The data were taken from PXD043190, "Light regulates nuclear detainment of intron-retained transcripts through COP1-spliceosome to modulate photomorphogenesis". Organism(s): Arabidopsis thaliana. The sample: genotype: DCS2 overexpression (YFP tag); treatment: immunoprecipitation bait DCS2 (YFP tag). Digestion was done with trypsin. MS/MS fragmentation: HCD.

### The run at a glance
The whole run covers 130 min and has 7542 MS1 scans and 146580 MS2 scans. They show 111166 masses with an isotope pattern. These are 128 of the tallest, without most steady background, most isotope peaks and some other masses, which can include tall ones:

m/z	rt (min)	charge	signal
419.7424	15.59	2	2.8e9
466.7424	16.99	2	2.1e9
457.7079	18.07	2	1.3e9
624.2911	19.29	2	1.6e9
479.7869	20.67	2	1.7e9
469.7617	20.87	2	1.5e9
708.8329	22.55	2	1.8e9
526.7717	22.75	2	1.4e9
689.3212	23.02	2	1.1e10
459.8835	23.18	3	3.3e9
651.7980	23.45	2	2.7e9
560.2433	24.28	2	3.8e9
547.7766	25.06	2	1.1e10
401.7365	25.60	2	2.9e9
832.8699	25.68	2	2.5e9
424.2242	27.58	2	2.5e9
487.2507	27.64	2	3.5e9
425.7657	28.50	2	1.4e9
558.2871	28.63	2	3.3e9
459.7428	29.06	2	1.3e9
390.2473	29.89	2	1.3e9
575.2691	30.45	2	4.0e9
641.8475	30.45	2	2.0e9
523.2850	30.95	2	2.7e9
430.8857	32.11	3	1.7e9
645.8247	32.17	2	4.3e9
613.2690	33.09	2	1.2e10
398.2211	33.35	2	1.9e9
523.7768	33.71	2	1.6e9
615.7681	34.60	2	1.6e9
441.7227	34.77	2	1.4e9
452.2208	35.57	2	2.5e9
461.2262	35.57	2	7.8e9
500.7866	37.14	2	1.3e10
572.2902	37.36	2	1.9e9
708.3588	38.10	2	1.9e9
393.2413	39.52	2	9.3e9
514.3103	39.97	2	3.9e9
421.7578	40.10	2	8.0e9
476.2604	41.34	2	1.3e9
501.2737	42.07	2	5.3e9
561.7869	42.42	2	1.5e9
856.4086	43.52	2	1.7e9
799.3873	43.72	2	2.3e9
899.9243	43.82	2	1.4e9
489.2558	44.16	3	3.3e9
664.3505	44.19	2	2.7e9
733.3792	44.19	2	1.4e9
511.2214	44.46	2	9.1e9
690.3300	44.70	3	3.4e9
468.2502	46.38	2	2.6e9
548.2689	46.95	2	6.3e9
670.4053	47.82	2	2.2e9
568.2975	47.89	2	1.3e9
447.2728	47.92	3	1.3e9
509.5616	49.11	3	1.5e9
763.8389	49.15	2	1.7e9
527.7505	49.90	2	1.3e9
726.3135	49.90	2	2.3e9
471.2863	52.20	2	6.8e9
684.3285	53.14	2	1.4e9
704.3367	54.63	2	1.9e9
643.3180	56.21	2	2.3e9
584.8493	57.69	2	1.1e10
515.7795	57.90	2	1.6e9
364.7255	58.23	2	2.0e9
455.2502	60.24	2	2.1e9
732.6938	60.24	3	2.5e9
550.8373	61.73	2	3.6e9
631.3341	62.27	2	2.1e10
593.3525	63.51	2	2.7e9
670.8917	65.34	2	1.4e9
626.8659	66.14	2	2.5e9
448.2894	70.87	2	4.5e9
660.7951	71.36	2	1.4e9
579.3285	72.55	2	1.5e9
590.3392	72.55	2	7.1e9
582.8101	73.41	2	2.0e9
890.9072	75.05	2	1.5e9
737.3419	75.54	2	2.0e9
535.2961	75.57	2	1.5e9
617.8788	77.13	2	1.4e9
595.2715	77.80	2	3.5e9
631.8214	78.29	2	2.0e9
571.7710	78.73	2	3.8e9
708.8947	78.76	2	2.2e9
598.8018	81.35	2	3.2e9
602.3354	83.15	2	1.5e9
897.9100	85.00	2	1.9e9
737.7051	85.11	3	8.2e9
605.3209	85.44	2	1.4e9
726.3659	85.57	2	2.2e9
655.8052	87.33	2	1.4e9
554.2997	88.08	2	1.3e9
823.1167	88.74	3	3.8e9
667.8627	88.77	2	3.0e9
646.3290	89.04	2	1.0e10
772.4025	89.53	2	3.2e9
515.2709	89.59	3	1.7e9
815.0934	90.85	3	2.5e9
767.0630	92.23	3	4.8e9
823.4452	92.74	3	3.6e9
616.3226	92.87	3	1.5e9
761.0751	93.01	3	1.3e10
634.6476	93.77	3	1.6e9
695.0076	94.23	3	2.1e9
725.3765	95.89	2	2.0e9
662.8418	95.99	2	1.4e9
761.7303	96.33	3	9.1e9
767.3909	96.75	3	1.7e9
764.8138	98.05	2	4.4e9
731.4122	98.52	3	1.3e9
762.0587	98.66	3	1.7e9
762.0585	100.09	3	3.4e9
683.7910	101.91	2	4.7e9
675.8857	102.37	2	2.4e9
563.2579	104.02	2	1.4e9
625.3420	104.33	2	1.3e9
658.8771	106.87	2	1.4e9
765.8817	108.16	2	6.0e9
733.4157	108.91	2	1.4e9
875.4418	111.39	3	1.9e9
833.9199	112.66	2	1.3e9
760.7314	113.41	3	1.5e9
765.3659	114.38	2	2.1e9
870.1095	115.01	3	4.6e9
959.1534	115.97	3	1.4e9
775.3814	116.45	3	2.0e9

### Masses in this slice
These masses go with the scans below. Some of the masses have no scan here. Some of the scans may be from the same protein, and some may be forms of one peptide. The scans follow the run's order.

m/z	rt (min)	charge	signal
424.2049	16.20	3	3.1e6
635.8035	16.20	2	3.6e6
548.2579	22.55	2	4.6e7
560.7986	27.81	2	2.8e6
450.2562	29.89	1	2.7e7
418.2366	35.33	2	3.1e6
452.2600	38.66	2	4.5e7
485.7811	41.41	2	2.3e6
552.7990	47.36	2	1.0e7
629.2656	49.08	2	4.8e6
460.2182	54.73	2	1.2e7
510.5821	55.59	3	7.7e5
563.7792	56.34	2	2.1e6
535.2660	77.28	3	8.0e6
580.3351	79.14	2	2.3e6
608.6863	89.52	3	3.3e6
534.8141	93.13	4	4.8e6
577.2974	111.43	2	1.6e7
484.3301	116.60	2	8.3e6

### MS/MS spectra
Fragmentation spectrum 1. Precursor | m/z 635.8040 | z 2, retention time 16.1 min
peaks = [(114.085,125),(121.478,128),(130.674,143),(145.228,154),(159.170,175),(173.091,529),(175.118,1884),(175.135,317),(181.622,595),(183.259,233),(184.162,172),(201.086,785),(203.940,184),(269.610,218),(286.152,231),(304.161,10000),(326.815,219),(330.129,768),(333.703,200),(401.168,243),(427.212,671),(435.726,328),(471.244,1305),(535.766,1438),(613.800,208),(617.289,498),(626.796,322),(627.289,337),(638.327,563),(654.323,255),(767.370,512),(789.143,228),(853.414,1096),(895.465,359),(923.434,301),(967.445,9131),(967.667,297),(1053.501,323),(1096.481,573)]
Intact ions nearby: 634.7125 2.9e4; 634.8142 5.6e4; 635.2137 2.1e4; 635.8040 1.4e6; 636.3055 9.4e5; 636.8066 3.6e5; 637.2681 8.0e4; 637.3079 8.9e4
Call: AEEAPRPTDER (99%)
Protein: SOUL heme-binding family protein (SOUL-1, F4IRX7)
Matched peaks:
- 175.118: y1
- 304.161: y2
- 617.289: y5
- 435.726: y7²⁺
- 471.244: y8²⁺
- 535.766: y9²⁺
- 201.086: b2
- 330.129: b3
- 401.168: b4
- 654.323: b6
- 967.445: b9
- 1096.481: b10
- 286.152: y2-H2O
- 853.414: y7-NH3
- 427.212: y7-NH3²⁺
- 1053.501: y9-NH3
- 173.091: a2
- 626.796: parent-H2O²⁺
- 627.289: parent-NH3²⁺

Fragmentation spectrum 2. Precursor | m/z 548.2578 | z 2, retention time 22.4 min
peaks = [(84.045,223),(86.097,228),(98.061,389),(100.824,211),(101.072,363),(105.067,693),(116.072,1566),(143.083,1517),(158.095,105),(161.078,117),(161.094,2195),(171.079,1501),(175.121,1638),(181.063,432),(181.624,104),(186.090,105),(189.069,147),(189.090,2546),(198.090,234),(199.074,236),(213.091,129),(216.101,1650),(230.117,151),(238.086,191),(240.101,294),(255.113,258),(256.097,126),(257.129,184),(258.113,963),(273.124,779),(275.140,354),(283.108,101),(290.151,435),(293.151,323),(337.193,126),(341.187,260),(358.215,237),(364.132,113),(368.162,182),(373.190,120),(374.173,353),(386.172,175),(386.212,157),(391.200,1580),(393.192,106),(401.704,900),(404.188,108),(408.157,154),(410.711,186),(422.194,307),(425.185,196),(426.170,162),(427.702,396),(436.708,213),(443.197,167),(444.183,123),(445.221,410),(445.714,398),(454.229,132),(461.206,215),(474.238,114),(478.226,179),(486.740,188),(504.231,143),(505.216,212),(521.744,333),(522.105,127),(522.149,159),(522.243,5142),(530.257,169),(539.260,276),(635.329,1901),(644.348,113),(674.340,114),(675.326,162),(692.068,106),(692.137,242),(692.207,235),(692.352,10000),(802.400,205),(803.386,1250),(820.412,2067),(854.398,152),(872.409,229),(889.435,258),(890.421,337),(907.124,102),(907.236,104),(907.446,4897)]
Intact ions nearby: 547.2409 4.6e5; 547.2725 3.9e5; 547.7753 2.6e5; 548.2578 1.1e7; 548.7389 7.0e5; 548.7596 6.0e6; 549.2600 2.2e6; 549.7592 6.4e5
Call: STSQGIMTDR (99%)
Protein: Small ribosomal subunit protein uS8c (rps8, P56801)
Matched peaks:
- 175.121: y1
- 290.151: y2
- 391.200: y3
- 522.243: y4
- 635.329: y5
- 692.352: y6
- 820.412: y7
- 410.711: y7²⁺
- 907.446: y8
- 454.229: y8²⁺
- 189.090: b2
- 404.188: b4
- 461.206: b5
- 158.095: y1-NH3
- 273.124: y2-NH3
- 373.190: y3-H2O
- 374.173: y3-NH3
- 504.231: y4-H2O
- 505.216: y4-NH3
- 674.340: y6-H2O
- 675.326: y6-NH3
- 802.400: y7-H2O
- 803.386: y7-NH3
- 401.704: y7-H2O²⁺
- 889.435: y8-H2O
- 890.421: y8-NH3
- 445.221: y8-H2O²⁺
- 445.714: y8-NH3²⁺
- 171.079: b2-H2O
- 258.113: b3-H2O
- 386.172: b4-H2O
- 443.197: b5-H2O
- 444.183: b5-NH3
- 161.094: a2
- 539.260: parent-H2O²⁺
- 186.090: internal QG
- 198.090: internal SQ-H2O
- 216.101: internal SQ
- 386.212: internal SQGI
- 84.045: immonium Q-NH3
- 86.097: immonium L/I
- 101.072: immonium Q

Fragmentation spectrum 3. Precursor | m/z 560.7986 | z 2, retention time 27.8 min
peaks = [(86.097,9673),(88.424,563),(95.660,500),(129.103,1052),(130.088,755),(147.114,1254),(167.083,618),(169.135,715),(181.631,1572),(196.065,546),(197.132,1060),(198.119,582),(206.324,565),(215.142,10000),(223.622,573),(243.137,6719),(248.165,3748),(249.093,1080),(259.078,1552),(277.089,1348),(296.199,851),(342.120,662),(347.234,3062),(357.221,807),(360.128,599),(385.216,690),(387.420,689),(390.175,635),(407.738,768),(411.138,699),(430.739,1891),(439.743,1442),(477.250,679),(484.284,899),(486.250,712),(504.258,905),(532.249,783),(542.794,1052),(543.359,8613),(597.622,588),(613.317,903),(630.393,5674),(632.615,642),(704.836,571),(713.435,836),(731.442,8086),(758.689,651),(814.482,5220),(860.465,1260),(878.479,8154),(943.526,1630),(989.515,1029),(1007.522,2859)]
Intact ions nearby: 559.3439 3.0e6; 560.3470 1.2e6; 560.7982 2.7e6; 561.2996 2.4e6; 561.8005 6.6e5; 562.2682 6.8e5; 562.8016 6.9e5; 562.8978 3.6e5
Call: IEM[+15.9949]TSPVVTK (99%)
Protein: SOUL heme-binding family protein (SOUL-1, F4IRX7)
Matched peaks:
- 147.114: y1
- 248.165: y2
- 347.234: y3
- 543.359: y5
- 630.393: y6
- 731.442: y7
- 878.479: y8
- 439.743: y8²⁺
- 1007.522: y9
- 243.137: b2
- 390.175: b3
- 129.103: y1-H2O
- 130.088: y1-NH3
- 713.435: y7-H2O
- 357.221: y7-H2O²⁺
- 814.482: y8-CH4SO
- 860.465: y8-H2O
- 430.739: y8-H2O²⁺
- 943.526: y9-CH4SO
- 989.515: y9-H2O
- 215.142: a2
- 169.135: internal PV-CO
- 197.132: internal PV
- 249.093: internal M[+15.9949]T
- 259.078: internal EM[+15.9949]-H2O
- 277.089: internal EM[+15.9949]
- 296.199: internal PVV
- 385.216: internal TSPV
- 86.097: immonium L/I

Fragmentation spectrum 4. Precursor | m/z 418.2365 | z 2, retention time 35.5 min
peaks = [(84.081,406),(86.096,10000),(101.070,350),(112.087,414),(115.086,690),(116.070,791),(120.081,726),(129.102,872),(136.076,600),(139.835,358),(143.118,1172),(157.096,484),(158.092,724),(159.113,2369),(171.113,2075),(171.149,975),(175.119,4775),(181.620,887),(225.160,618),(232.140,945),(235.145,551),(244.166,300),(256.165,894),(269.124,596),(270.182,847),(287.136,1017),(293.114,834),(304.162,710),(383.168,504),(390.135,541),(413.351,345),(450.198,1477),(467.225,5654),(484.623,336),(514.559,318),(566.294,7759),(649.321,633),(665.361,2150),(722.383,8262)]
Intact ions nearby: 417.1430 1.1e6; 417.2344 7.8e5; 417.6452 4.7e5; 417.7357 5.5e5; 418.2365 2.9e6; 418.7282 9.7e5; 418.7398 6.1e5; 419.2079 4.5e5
Call: LGVVYER (99%)
Protein: Probable methyltransferase PMT2 (At1g26850, B9DFI7)
Matched peaks:
- 175.119: y1
- 304.162: y2
- 467.225: y3
- 566.294: y4
- 665.361: y5
- 722.383: y6
- 171.113: b2
- 270.182: b3
- 158.092: y1-NH3
- 287.136: y2-NH3
- 450.198: y3-NH3
- 143.118: a2
- 129.102: internal GV-CO
- 157.096: internal GV
- 256.165: internal GVV
- 293.114: internal YE
- 86.096: immonium L/I
- 112.087: immonium R-NH3
- 136.076: immonium Y

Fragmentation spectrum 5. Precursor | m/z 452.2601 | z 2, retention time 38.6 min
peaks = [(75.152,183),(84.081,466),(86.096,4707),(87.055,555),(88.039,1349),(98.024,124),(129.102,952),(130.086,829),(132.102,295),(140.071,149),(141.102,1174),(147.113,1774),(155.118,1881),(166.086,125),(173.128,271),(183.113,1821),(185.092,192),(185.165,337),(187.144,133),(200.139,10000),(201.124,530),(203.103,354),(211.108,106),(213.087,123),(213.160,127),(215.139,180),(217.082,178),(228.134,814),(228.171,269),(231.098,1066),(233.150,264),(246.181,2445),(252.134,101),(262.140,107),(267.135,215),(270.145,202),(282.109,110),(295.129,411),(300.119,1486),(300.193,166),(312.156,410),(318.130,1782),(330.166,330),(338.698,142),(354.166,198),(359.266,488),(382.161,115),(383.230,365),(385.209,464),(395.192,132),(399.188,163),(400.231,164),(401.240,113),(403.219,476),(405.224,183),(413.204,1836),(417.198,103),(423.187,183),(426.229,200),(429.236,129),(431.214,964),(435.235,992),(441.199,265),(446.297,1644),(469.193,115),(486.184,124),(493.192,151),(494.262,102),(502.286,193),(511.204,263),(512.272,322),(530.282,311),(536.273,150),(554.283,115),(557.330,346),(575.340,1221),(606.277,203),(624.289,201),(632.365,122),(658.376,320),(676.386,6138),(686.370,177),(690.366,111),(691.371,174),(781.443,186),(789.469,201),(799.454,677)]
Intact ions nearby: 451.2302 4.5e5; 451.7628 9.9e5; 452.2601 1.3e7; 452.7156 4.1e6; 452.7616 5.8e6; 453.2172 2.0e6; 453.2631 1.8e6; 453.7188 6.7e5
Call: NITESIVK (99%)
Protein: Small ribosomal subunit protein uS8c (rps8, P56801)
Matched peaks:
- 147.113: y1
- 246.181: y2
- 359.266: y3
- 446.297: y4
- 575.340: y5
- 676.386: y6
- 338.698: y6²⁺
- 789.469: y7
- 228.134: b2
- 129.102: y1-H2O
- 130.086: y1-NH3
- 228.171: y2-H2O
- 215.139: y4-NH3²⁺
- 557.330: y5-H2O
- 658.376: y6-H2O
- 211.108: b2-NH3
- 312.156: b3-NH3
- 441.199: b4-NH3
- 87.055: a1
- 200.139: a2
- 173.128: internal SI-CO
- 183.113: internal SI-H2O
- 185.165: internal IV-CO
- 201.124: internal SI
- 203.103: internal TE-CO
- 213.087: internal TE-H2O
- 213.160: internal IV
- 217.082: internal ES
- 231.098: internal TE
- 300.119: internal TES-H2O
- 300.193: internal SIV
- 318.130: internal TES
- 330.166: internal ESI
- 429.236: internal ESIV
- 431.214: internal ITES
- 84.081: immonium K-NH3
- 86.096: immonium L/I

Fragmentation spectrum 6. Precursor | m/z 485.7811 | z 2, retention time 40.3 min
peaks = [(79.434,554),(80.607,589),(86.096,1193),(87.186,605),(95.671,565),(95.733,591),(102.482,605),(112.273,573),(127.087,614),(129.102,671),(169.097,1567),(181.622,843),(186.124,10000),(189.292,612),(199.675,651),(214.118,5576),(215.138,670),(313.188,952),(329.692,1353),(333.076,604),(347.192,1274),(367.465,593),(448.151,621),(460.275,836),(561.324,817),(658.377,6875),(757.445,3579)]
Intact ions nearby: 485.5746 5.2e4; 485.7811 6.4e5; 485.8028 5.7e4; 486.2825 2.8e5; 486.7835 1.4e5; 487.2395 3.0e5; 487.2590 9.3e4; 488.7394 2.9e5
Call: NVVPTIAEK (99%)
Protein: Probable methyltransferase PMT2 (At1g26850, B9DFI7)
Matched peaks:
- 347.192: y3
- 460.275: y4
- 561.324: y5
- 658.377: y6
- 329.692: y6²⁺
- 757.445: y7
- 214.118: b2
- 313.188: b3
- 129.102: y1-H2O
- 186.124: a2
- 215.138: internal TI
- 86.096: immonium L/I

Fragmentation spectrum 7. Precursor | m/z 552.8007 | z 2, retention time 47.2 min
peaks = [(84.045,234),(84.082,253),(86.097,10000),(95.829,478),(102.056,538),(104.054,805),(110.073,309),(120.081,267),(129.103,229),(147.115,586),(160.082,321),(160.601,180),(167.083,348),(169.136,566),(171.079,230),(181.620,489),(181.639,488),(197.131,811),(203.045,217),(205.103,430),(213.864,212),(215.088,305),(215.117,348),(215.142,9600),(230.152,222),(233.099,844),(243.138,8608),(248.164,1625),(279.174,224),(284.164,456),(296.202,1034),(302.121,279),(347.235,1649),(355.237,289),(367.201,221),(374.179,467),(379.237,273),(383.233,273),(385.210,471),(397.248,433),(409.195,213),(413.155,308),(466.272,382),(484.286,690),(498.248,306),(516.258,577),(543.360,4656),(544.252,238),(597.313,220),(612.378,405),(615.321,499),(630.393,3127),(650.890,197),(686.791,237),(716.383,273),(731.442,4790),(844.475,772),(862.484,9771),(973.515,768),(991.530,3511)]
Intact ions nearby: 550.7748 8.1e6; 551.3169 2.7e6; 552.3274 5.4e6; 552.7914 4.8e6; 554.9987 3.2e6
Relative to scan 3, this peptide measures about 16.00 Da lighter. Shared peaks include that scan's b2, y1, y2, y3, y5, y6 and y7. Moved by the same mass: scan 3's b3 to 374.179, y8 to 862.484, y9 to 991.530.
Call: IEMTSPVVTK (99%)
Protein: SOUL heme-binding family protein (SOUL-1, F4IRX7)
Matched peaks:
- 147.115: y1
- 248.164: y2
- 347.235: y3
- 543.360: y5
- 630.393: y6
- 731.442: y7
- 862.484: y8
- 991.530: y9
- 243.138: b2
- 374.179: b3
- 129.103: y1-H2O
- 230.152: y2-H2O
- 612.378: y6-H2O
- 844.475: y8-H2O
- 973.515: y9-H2O
- 544.252: b5-H2O
- 215.142: a2
- 169.136: internal PV-CO
- 197.131: internal PV
- 205.103: internal MT-CO
- 215.088: internal MT-H2O
- 233.099: internal MT
- 284.164: internal SPV
- 296.202: internal PVV
- 383.233: internal SPVV
- 397.248: internal PVVT
- 84.045: immonium E-H2O
- 84.082: immonium K-NH3
- 86.097: immonium L/I
- 102.056: immonium E
- 104.054: immonium M

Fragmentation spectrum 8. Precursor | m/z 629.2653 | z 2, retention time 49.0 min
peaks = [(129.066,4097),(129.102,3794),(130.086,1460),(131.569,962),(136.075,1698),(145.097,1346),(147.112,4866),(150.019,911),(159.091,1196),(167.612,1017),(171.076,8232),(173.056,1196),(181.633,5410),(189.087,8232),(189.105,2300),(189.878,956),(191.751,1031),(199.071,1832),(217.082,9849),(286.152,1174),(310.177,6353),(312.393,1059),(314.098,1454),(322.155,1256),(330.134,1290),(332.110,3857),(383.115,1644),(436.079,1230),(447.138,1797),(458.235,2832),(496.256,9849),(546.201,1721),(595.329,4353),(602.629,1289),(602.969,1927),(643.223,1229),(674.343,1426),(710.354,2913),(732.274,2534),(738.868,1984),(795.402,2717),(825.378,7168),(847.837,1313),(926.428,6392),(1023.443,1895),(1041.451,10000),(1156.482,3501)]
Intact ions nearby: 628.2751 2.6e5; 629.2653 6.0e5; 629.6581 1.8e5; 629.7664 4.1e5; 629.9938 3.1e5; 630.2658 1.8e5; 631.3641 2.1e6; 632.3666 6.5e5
Call: TDDTDDVWYK (99%)
Protein: Probable methyltransferase PMT2 (At1g26850, B9DFI7)
Matched peaks:
- 147.112: y1
- 310.177: y2
- 496.256: y3
- 595.329: y4
- 710.354: y5
- 825.378: y6
- 926.428: y7
- 1041.451: y8
- 1156.482: y9
- 217.082: b2
- 332.110: b3
- 129.102: y1-H2O
- 130.086: y1-NH3
- 1023.443: y8-H2O
- 199.071: b2-H2O
- 314.098: b3-H2O
- 189.087: a2
- 447.138: internal DDTD
- 136.075: immonium Y
- 159.091: immonium W

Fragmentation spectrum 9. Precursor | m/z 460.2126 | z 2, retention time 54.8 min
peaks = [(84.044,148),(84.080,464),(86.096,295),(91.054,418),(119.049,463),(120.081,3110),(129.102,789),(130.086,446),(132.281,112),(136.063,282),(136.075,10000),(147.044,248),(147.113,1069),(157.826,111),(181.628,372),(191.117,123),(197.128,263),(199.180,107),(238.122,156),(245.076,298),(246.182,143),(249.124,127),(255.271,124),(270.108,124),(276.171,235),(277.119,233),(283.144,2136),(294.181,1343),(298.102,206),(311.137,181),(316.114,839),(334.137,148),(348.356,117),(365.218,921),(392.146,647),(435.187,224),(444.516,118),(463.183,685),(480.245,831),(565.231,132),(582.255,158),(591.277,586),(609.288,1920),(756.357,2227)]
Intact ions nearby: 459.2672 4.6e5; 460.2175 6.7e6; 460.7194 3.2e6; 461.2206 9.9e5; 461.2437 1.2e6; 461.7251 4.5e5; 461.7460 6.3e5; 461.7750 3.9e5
Call: YFEDAFK (99%)
Protein: Uncharacterized protein (At5g28740, A0A178ULT4)
Matched peaks:
- 147.113: y1
- 294.181: y2
- 365.218: y3
- 480.245: y4
- 609.288: y5
- 756.357: y6
- 311.137: b2
- 129.102: y1-H2O
- 130.086: y1-NH3
- 276.171: y2-H2O
- 591.277: y5-H2O
- 283.144: a2
- 245.076: internal ED
- 249.124: internal FE-CO
- 277.119: internal FE
- 298.102: internal EDA-H2O
- 316.114: internal EDA
- 334.137: internal DAF
- 392.146: internal FED
- 463.183: internal FEDA
- 84.044: immonium E-H2O
- 84.080: immonium K-NH3
- 120.081: immonium F
- 136.075: immonium Y

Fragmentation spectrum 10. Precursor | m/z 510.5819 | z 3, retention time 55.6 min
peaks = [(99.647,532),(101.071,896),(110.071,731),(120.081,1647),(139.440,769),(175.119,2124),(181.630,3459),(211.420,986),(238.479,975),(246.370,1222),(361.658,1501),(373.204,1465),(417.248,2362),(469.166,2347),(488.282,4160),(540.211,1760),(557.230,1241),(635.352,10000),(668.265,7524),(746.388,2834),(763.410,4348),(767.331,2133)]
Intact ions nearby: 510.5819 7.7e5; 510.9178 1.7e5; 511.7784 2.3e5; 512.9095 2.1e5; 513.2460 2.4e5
Call: DSHEAQVQFALER (99%)
Protein: Probable methyltransferase PMT2 (At1g26850, B9DFI7)
Matched peaks:
- 175.119: y1
- 417.248: y3
- 488.282: y4
- 635.352: y5
- 763.410: y6
- 469.166: b4
- 540.211: b5
- 668.265: b6
- 767.331: b7
- 746.388: y6-NH3
- 373.204: y6-H2O²⁺
- 101.071: immonium Q
- 110.071: immonium H
- 120.081: immonium F

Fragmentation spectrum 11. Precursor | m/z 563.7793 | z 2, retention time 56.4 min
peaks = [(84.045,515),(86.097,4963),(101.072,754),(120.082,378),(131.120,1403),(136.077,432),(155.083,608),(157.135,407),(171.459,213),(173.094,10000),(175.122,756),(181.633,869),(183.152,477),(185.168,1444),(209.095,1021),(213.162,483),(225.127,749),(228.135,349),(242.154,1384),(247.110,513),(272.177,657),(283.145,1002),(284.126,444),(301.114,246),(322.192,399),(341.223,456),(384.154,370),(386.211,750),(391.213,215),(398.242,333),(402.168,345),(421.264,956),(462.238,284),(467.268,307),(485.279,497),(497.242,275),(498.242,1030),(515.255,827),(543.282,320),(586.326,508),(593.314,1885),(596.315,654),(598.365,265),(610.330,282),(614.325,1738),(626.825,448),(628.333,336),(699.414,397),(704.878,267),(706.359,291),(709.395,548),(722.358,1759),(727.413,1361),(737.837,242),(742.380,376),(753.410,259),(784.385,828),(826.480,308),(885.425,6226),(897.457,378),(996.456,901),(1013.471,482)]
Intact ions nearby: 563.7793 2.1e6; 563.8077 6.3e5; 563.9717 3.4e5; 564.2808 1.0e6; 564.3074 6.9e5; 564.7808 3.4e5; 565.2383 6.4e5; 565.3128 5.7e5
Call: IQYEGDVFR (99%)
Protein: Probable methyltransferase PMT2 (At1g26850, B9DFI7)
Matched peaks:
- 175.122: y1
- 322.192: y2
- 421.264: y3
- 593.314: y5
- 722.358: y6
- 885.425: y7
- 242.154: b2
- 996.456: y8-NH3
- 498.242: y8-H2O²⁺
- 225.127: b2-NH3
- 84.045: immonium E-H2O
- 86.097: immonium L/I
- 101.072: immonium Q
- 120.082: immonium F
- 136.077: immonium Y

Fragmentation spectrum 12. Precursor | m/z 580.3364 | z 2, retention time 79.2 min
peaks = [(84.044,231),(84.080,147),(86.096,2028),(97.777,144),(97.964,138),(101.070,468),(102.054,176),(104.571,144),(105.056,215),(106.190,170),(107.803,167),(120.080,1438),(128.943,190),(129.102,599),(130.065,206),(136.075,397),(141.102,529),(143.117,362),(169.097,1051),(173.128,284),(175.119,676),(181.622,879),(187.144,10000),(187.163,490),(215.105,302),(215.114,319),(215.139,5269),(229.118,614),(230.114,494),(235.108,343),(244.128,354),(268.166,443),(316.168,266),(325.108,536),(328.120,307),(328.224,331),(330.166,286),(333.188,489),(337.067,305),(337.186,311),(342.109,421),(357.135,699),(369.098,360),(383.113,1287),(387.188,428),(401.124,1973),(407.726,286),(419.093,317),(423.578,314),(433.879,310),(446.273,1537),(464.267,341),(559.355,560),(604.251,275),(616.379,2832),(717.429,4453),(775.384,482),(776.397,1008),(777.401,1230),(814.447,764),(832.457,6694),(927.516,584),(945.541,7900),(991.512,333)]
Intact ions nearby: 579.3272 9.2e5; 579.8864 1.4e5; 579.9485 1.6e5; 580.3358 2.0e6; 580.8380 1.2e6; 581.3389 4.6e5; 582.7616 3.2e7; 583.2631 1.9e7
Call: TLLDTGIISAR (85%); or TLIDTGIISAR (10%)
These differ only by I and L, which have the same mass.
Protein: Bifunctional fucokinase/GDP-fucose pyrophosphorylase (FKGP, Q9LNJ9)
Matched peaks, taking the likeliest candidate:
- 175.119: y1
- 333.188: y3
- 446.273: y4
- 559.355: y5
- 616.379: y6
- 717.429: y7
- 832.457: y8
- 945.541: y9
- 215.139: b2
- 328.224: b3
- 814.447: y8-H2O
- 407.726: y8-H2O²⁺
- 927.516: y9-H2O
- 464.267: y9-H2O²⁺
- 187.144: a2
- 229.118: internal LD
- 330.166: internal LDT
- 387.188: internal LDTG
- 86.096: immonium L/I

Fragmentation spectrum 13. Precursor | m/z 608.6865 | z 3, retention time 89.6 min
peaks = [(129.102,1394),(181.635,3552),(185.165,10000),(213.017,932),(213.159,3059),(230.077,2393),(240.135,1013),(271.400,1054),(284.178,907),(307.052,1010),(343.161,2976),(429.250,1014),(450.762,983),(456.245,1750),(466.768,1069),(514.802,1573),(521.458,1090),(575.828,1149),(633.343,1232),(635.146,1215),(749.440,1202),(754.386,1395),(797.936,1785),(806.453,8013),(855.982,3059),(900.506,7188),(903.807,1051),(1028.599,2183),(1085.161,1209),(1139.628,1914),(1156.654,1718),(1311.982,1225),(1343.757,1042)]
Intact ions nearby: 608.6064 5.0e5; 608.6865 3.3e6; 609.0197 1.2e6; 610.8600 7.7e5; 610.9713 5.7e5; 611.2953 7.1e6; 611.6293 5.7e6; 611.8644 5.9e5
Call: LVNDLLQKPTVEDLVK (90%)
Protein: Bifunctional fucokinase/GDP-fucose pyrophosphorylase (FKGP, Q9LNJ9)
Matched peaks:
- 900.506: y8
- 450.762: y8²⁺
- 1028.599: y9
- 514.802: y9²⁺
- 1156.654: y10
- 749.440: y13²⁺
- 806.453: y14²⁺
- 855.982: y15²⁺
- 213.159: b2
- 129.102: y1-H2O
- 1139.628: y10-NH3
- 797.936: y14-NH3²⁺
- 185.165: a2
- 230.077: internal ND
- 343.161: internal NDL
- 456.245: internal NDLL

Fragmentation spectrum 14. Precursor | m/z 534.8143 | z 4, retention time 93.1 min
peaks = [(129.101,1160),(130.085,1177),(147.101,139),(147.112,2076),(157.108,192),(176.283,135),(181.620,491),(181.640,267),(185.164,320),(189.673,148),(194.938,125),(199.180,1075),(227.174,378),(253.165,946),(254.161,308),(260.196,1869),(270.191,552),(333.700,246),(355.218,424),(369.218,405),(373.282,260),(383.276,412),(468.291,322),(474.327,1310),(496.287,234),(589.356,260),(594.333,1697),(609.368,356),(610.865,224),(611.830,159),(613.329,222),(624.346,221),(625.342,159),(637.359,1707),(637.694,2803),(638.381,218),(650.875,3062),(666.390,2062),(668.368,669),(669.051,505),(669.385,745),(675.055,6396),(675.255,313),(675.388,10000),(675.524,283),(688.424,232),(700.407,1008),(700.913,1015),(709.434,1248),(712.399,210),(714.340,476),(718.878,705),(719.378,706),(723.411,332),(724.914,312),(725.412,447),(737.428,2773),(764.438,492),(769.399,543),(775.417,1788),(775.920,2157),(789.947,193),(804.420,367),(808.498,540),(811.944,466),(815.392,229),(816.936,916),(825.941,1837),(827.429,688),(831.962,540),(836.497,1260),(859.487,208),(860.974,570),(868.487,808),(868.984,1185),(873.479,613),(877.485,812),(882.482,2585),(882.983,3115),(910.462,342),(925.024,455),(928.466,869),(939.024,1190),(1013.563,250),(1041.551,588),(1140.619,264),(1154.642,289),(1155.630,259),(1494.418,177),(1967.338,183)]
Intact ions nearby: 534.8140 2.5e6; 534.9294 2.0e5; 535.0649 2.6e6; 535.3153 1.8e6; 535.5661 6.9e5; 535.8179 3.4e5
Call: ILRPEGAVIIRDDVDTLIK (99%)
Protein: Probable methyltransferase PMT2 (At1g26850, B9DFI7)
Matched peaks:
- 147.112: y1
- 260.196: y2
- 373.282: y3
- 474.327: y4
- 589.356: y5
- 688.424: y6
- 594.333: y10²⁺
- 650.875: y11²⁺
- 700.407: y12²⁺
- 764.438: y14²⁺
- 877.485: y16²⁺
- 637.359: y17³⁺
- 675.055: y18³⁺
- 227.174: b2
- 383.276: b3
- 609.368: b5
- 666.390: b6
- 333.700: b6²⁺
- 737.428: b7
- 369.218: b7²⁺
- 836.497: b8
- 724.914: b13²⁺
- 831.962: b15²⁺
- 882.482: b16²⁺
- 939.024: b17²⁺
- 129.101: y1-H2O
- 130.085: y1-NH3
- 868.487: y16-H2O²⁺
- 873.479: b16-H2O²⁺
- 199.180: a2
- 709.434: a7
- 808.498: a8
- 254.161: internal RP
- 270.191: internal LR
- 496.287: internal LRPE
- 637.694: y17³⁺ iso1
- 675.388: y18³⁺ iso1
- 700.913: y12²⁺ iso1
- 725.412: b13²⁺ iso1
- 868.984: y16-H2O²⁺ iso1
- 882.983: b16²⁺ iso1

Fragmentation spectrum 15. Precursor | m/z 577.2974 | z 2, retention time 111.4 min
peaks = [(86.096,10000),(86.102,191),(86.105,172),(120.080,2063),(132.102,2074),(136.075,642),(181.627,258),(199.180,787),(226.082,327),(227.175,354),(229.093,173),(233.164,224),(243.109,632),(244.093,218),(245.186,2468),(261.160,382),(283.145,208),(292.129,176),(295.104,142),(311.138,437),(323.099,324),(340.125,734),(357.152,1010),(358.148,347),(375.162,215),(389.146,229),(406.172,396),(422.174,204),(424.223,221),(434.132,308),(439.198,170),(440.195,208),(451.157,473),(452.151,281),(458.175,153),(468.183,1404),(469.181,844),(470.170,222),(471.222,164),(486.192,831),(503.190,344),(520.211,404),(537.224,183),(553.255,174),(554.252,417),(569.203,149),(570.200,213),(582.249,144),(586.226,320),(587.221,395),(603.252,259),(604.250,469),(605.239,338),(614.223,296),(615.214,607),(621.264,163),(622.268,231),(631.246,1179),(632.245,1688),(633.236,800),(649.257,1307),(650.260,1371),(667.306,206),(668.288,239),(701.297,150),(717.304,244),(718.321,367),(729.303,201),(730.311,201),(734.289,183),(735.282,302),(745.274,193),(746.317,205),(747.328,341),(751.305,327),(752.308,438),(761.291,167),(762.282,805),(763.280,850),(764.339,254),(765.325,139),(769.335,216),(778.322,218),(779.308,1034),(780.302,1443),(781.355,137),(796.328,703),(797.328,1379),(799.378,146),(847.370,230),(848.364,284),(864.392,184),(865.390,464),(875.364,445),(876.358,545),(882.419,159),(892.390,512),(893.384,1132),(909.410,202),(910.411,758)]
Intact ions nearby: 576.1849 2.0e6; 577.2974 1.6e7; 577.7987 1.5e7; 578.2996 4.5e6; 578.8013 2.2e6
Call: ENNQYFLIL (99%)
Protein: Small ribosomal subunit protein uS8c (rps8, P56801)
Matched peaks:
- 132.102: y1
- 245.186: y2
- 244.093: b2
- 486.192: b4
- 649.257: b5
- 796.328: b6
- 909.410: b7
- 227.175: y2-H2O
- 226.082: b2-H2O
- 340.125: b3-H2O
- 468.183: b4-H2O
- 631.246: b5-H2O
- 778.322: b6-H2O
- 892.390: b7-NH3
- 621.264: a5
- 229.093: internal NN
- 233.164: internal FL-CO
- 243.109: internal NQ
- 261.160: internal FL
- 283.145: internal YF-CO
- 292.129: internal QY
- 311.138: internal YF
- 357.152: internal NNQ
- 406.172: internal NQY
- 424.223: internal YFL
- 439.198: internal QYF
- 520.211: internal NNQY
- 86.096: immonium L/I
- 120.080: immonium F
- 136.075: immonium Y

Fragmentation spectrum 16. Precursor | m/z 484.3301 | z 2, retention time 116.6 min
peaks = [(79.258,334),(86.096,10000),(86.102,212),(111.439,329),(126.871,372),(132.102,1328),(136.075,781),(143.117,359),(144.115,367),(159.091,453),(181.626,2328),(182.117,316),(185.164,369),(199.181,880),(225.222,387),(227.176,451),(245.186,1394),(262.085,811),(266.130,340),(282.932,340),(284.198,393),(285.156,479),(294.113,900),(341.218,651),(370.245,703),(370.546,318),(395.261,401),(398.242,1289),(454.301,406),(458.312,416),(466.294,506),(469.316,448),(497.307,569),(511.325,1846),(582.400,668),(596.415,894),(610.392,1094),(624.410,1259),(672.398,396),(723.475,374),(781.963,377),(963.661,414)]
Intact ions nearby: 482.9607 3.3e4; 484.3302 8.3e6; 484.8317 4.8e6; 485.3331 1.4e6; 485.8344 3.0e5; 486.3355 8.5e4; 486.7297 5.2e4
Call: ILGGIGIVIL (99%)
Protein: Small ribosomal subunit protein uS8c (rps8, P56801)
Matched peaks:
- 132.102: y1
- 245.186: y2
- 227.176: b2
- 284.198: b3
- 341.218: b4
- 454.301: b5
- 511.325: b6
- 624.410: b7
- 723.475: b8
- 199.181: a2
- 596.415: a7
- 285.156: internal GGIG
- 86.096: immonium L/I

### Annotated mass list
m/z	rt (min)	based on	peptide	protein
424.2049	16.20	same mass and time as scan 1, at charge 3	AEEAPRPTDER	SOUL-1
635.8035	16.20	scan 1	AEEAPRPTDER	SOUL-1
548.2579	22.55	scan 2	STSQGIMTDR	rps8
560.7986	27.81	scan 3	IEM[+15.9949]TSPVVTK	SOUL-1
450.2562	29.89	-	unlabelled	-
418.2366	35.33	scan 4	LGVVYER	At1g26850
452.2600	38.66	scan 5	NITESIVK	rps8
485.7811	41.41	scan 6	NVVPTIAEK	At1g26850
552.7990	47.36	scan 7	IEMTSPVVTK	SOUL-1
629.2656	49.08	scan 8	TDDTDDVWYK	At1g26850
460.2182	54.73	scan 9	YFEDAFK	Uncharacterized protein (A0A178ULT4)
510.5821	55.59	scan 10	DSHEAQVQFALER	At1g26850
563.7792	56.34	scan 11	IQYEGDVFR	At1g26850
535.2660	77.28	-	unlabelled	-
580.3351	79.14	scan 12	TLLDTGIISAR	FKGP
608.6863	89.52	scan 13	LVNDLLQKPTVEDLVK	FKGP
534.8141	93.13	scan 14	ILRPEGAVIIRDDVDTLIK	At1g26850
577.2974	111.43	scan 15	ENNQYFLIL	rps8
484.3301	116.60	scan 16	ILGGIGIVIL	rps8

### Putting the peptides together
- Scans 1, 3 and 7: 2 peptides of SOUL heme-binding family protein (SOUL-1, F4IRX7). These scans cover residues 132-141 and 165-175 of its 246 residues.
- Scans 2, 5, 15 and 16: 4 peptides of Small ribosomal subunit protein uS8c (rps8, P56801). These scans cover residues 30-37, 53-61 and 99-118 of its 134 residues.
- Scans 4, 6, 8, 10, 11 and 14: 6 peptides of Probable methyltransferase PMT2 (At1g26850, B9DFI7). These scans cover residues 170-178, 239-251, 379-388, 490-498, 501-507 and 555-573 of its 616 residues.
- Scans 12 and 13: 2 peptides of Bifunctional fucokinase/GDP-fucose pyrophosphorylase (FKGP, Q9LNJ9). These scans cover residues 244-259 and 269-279 of its 1055 residues.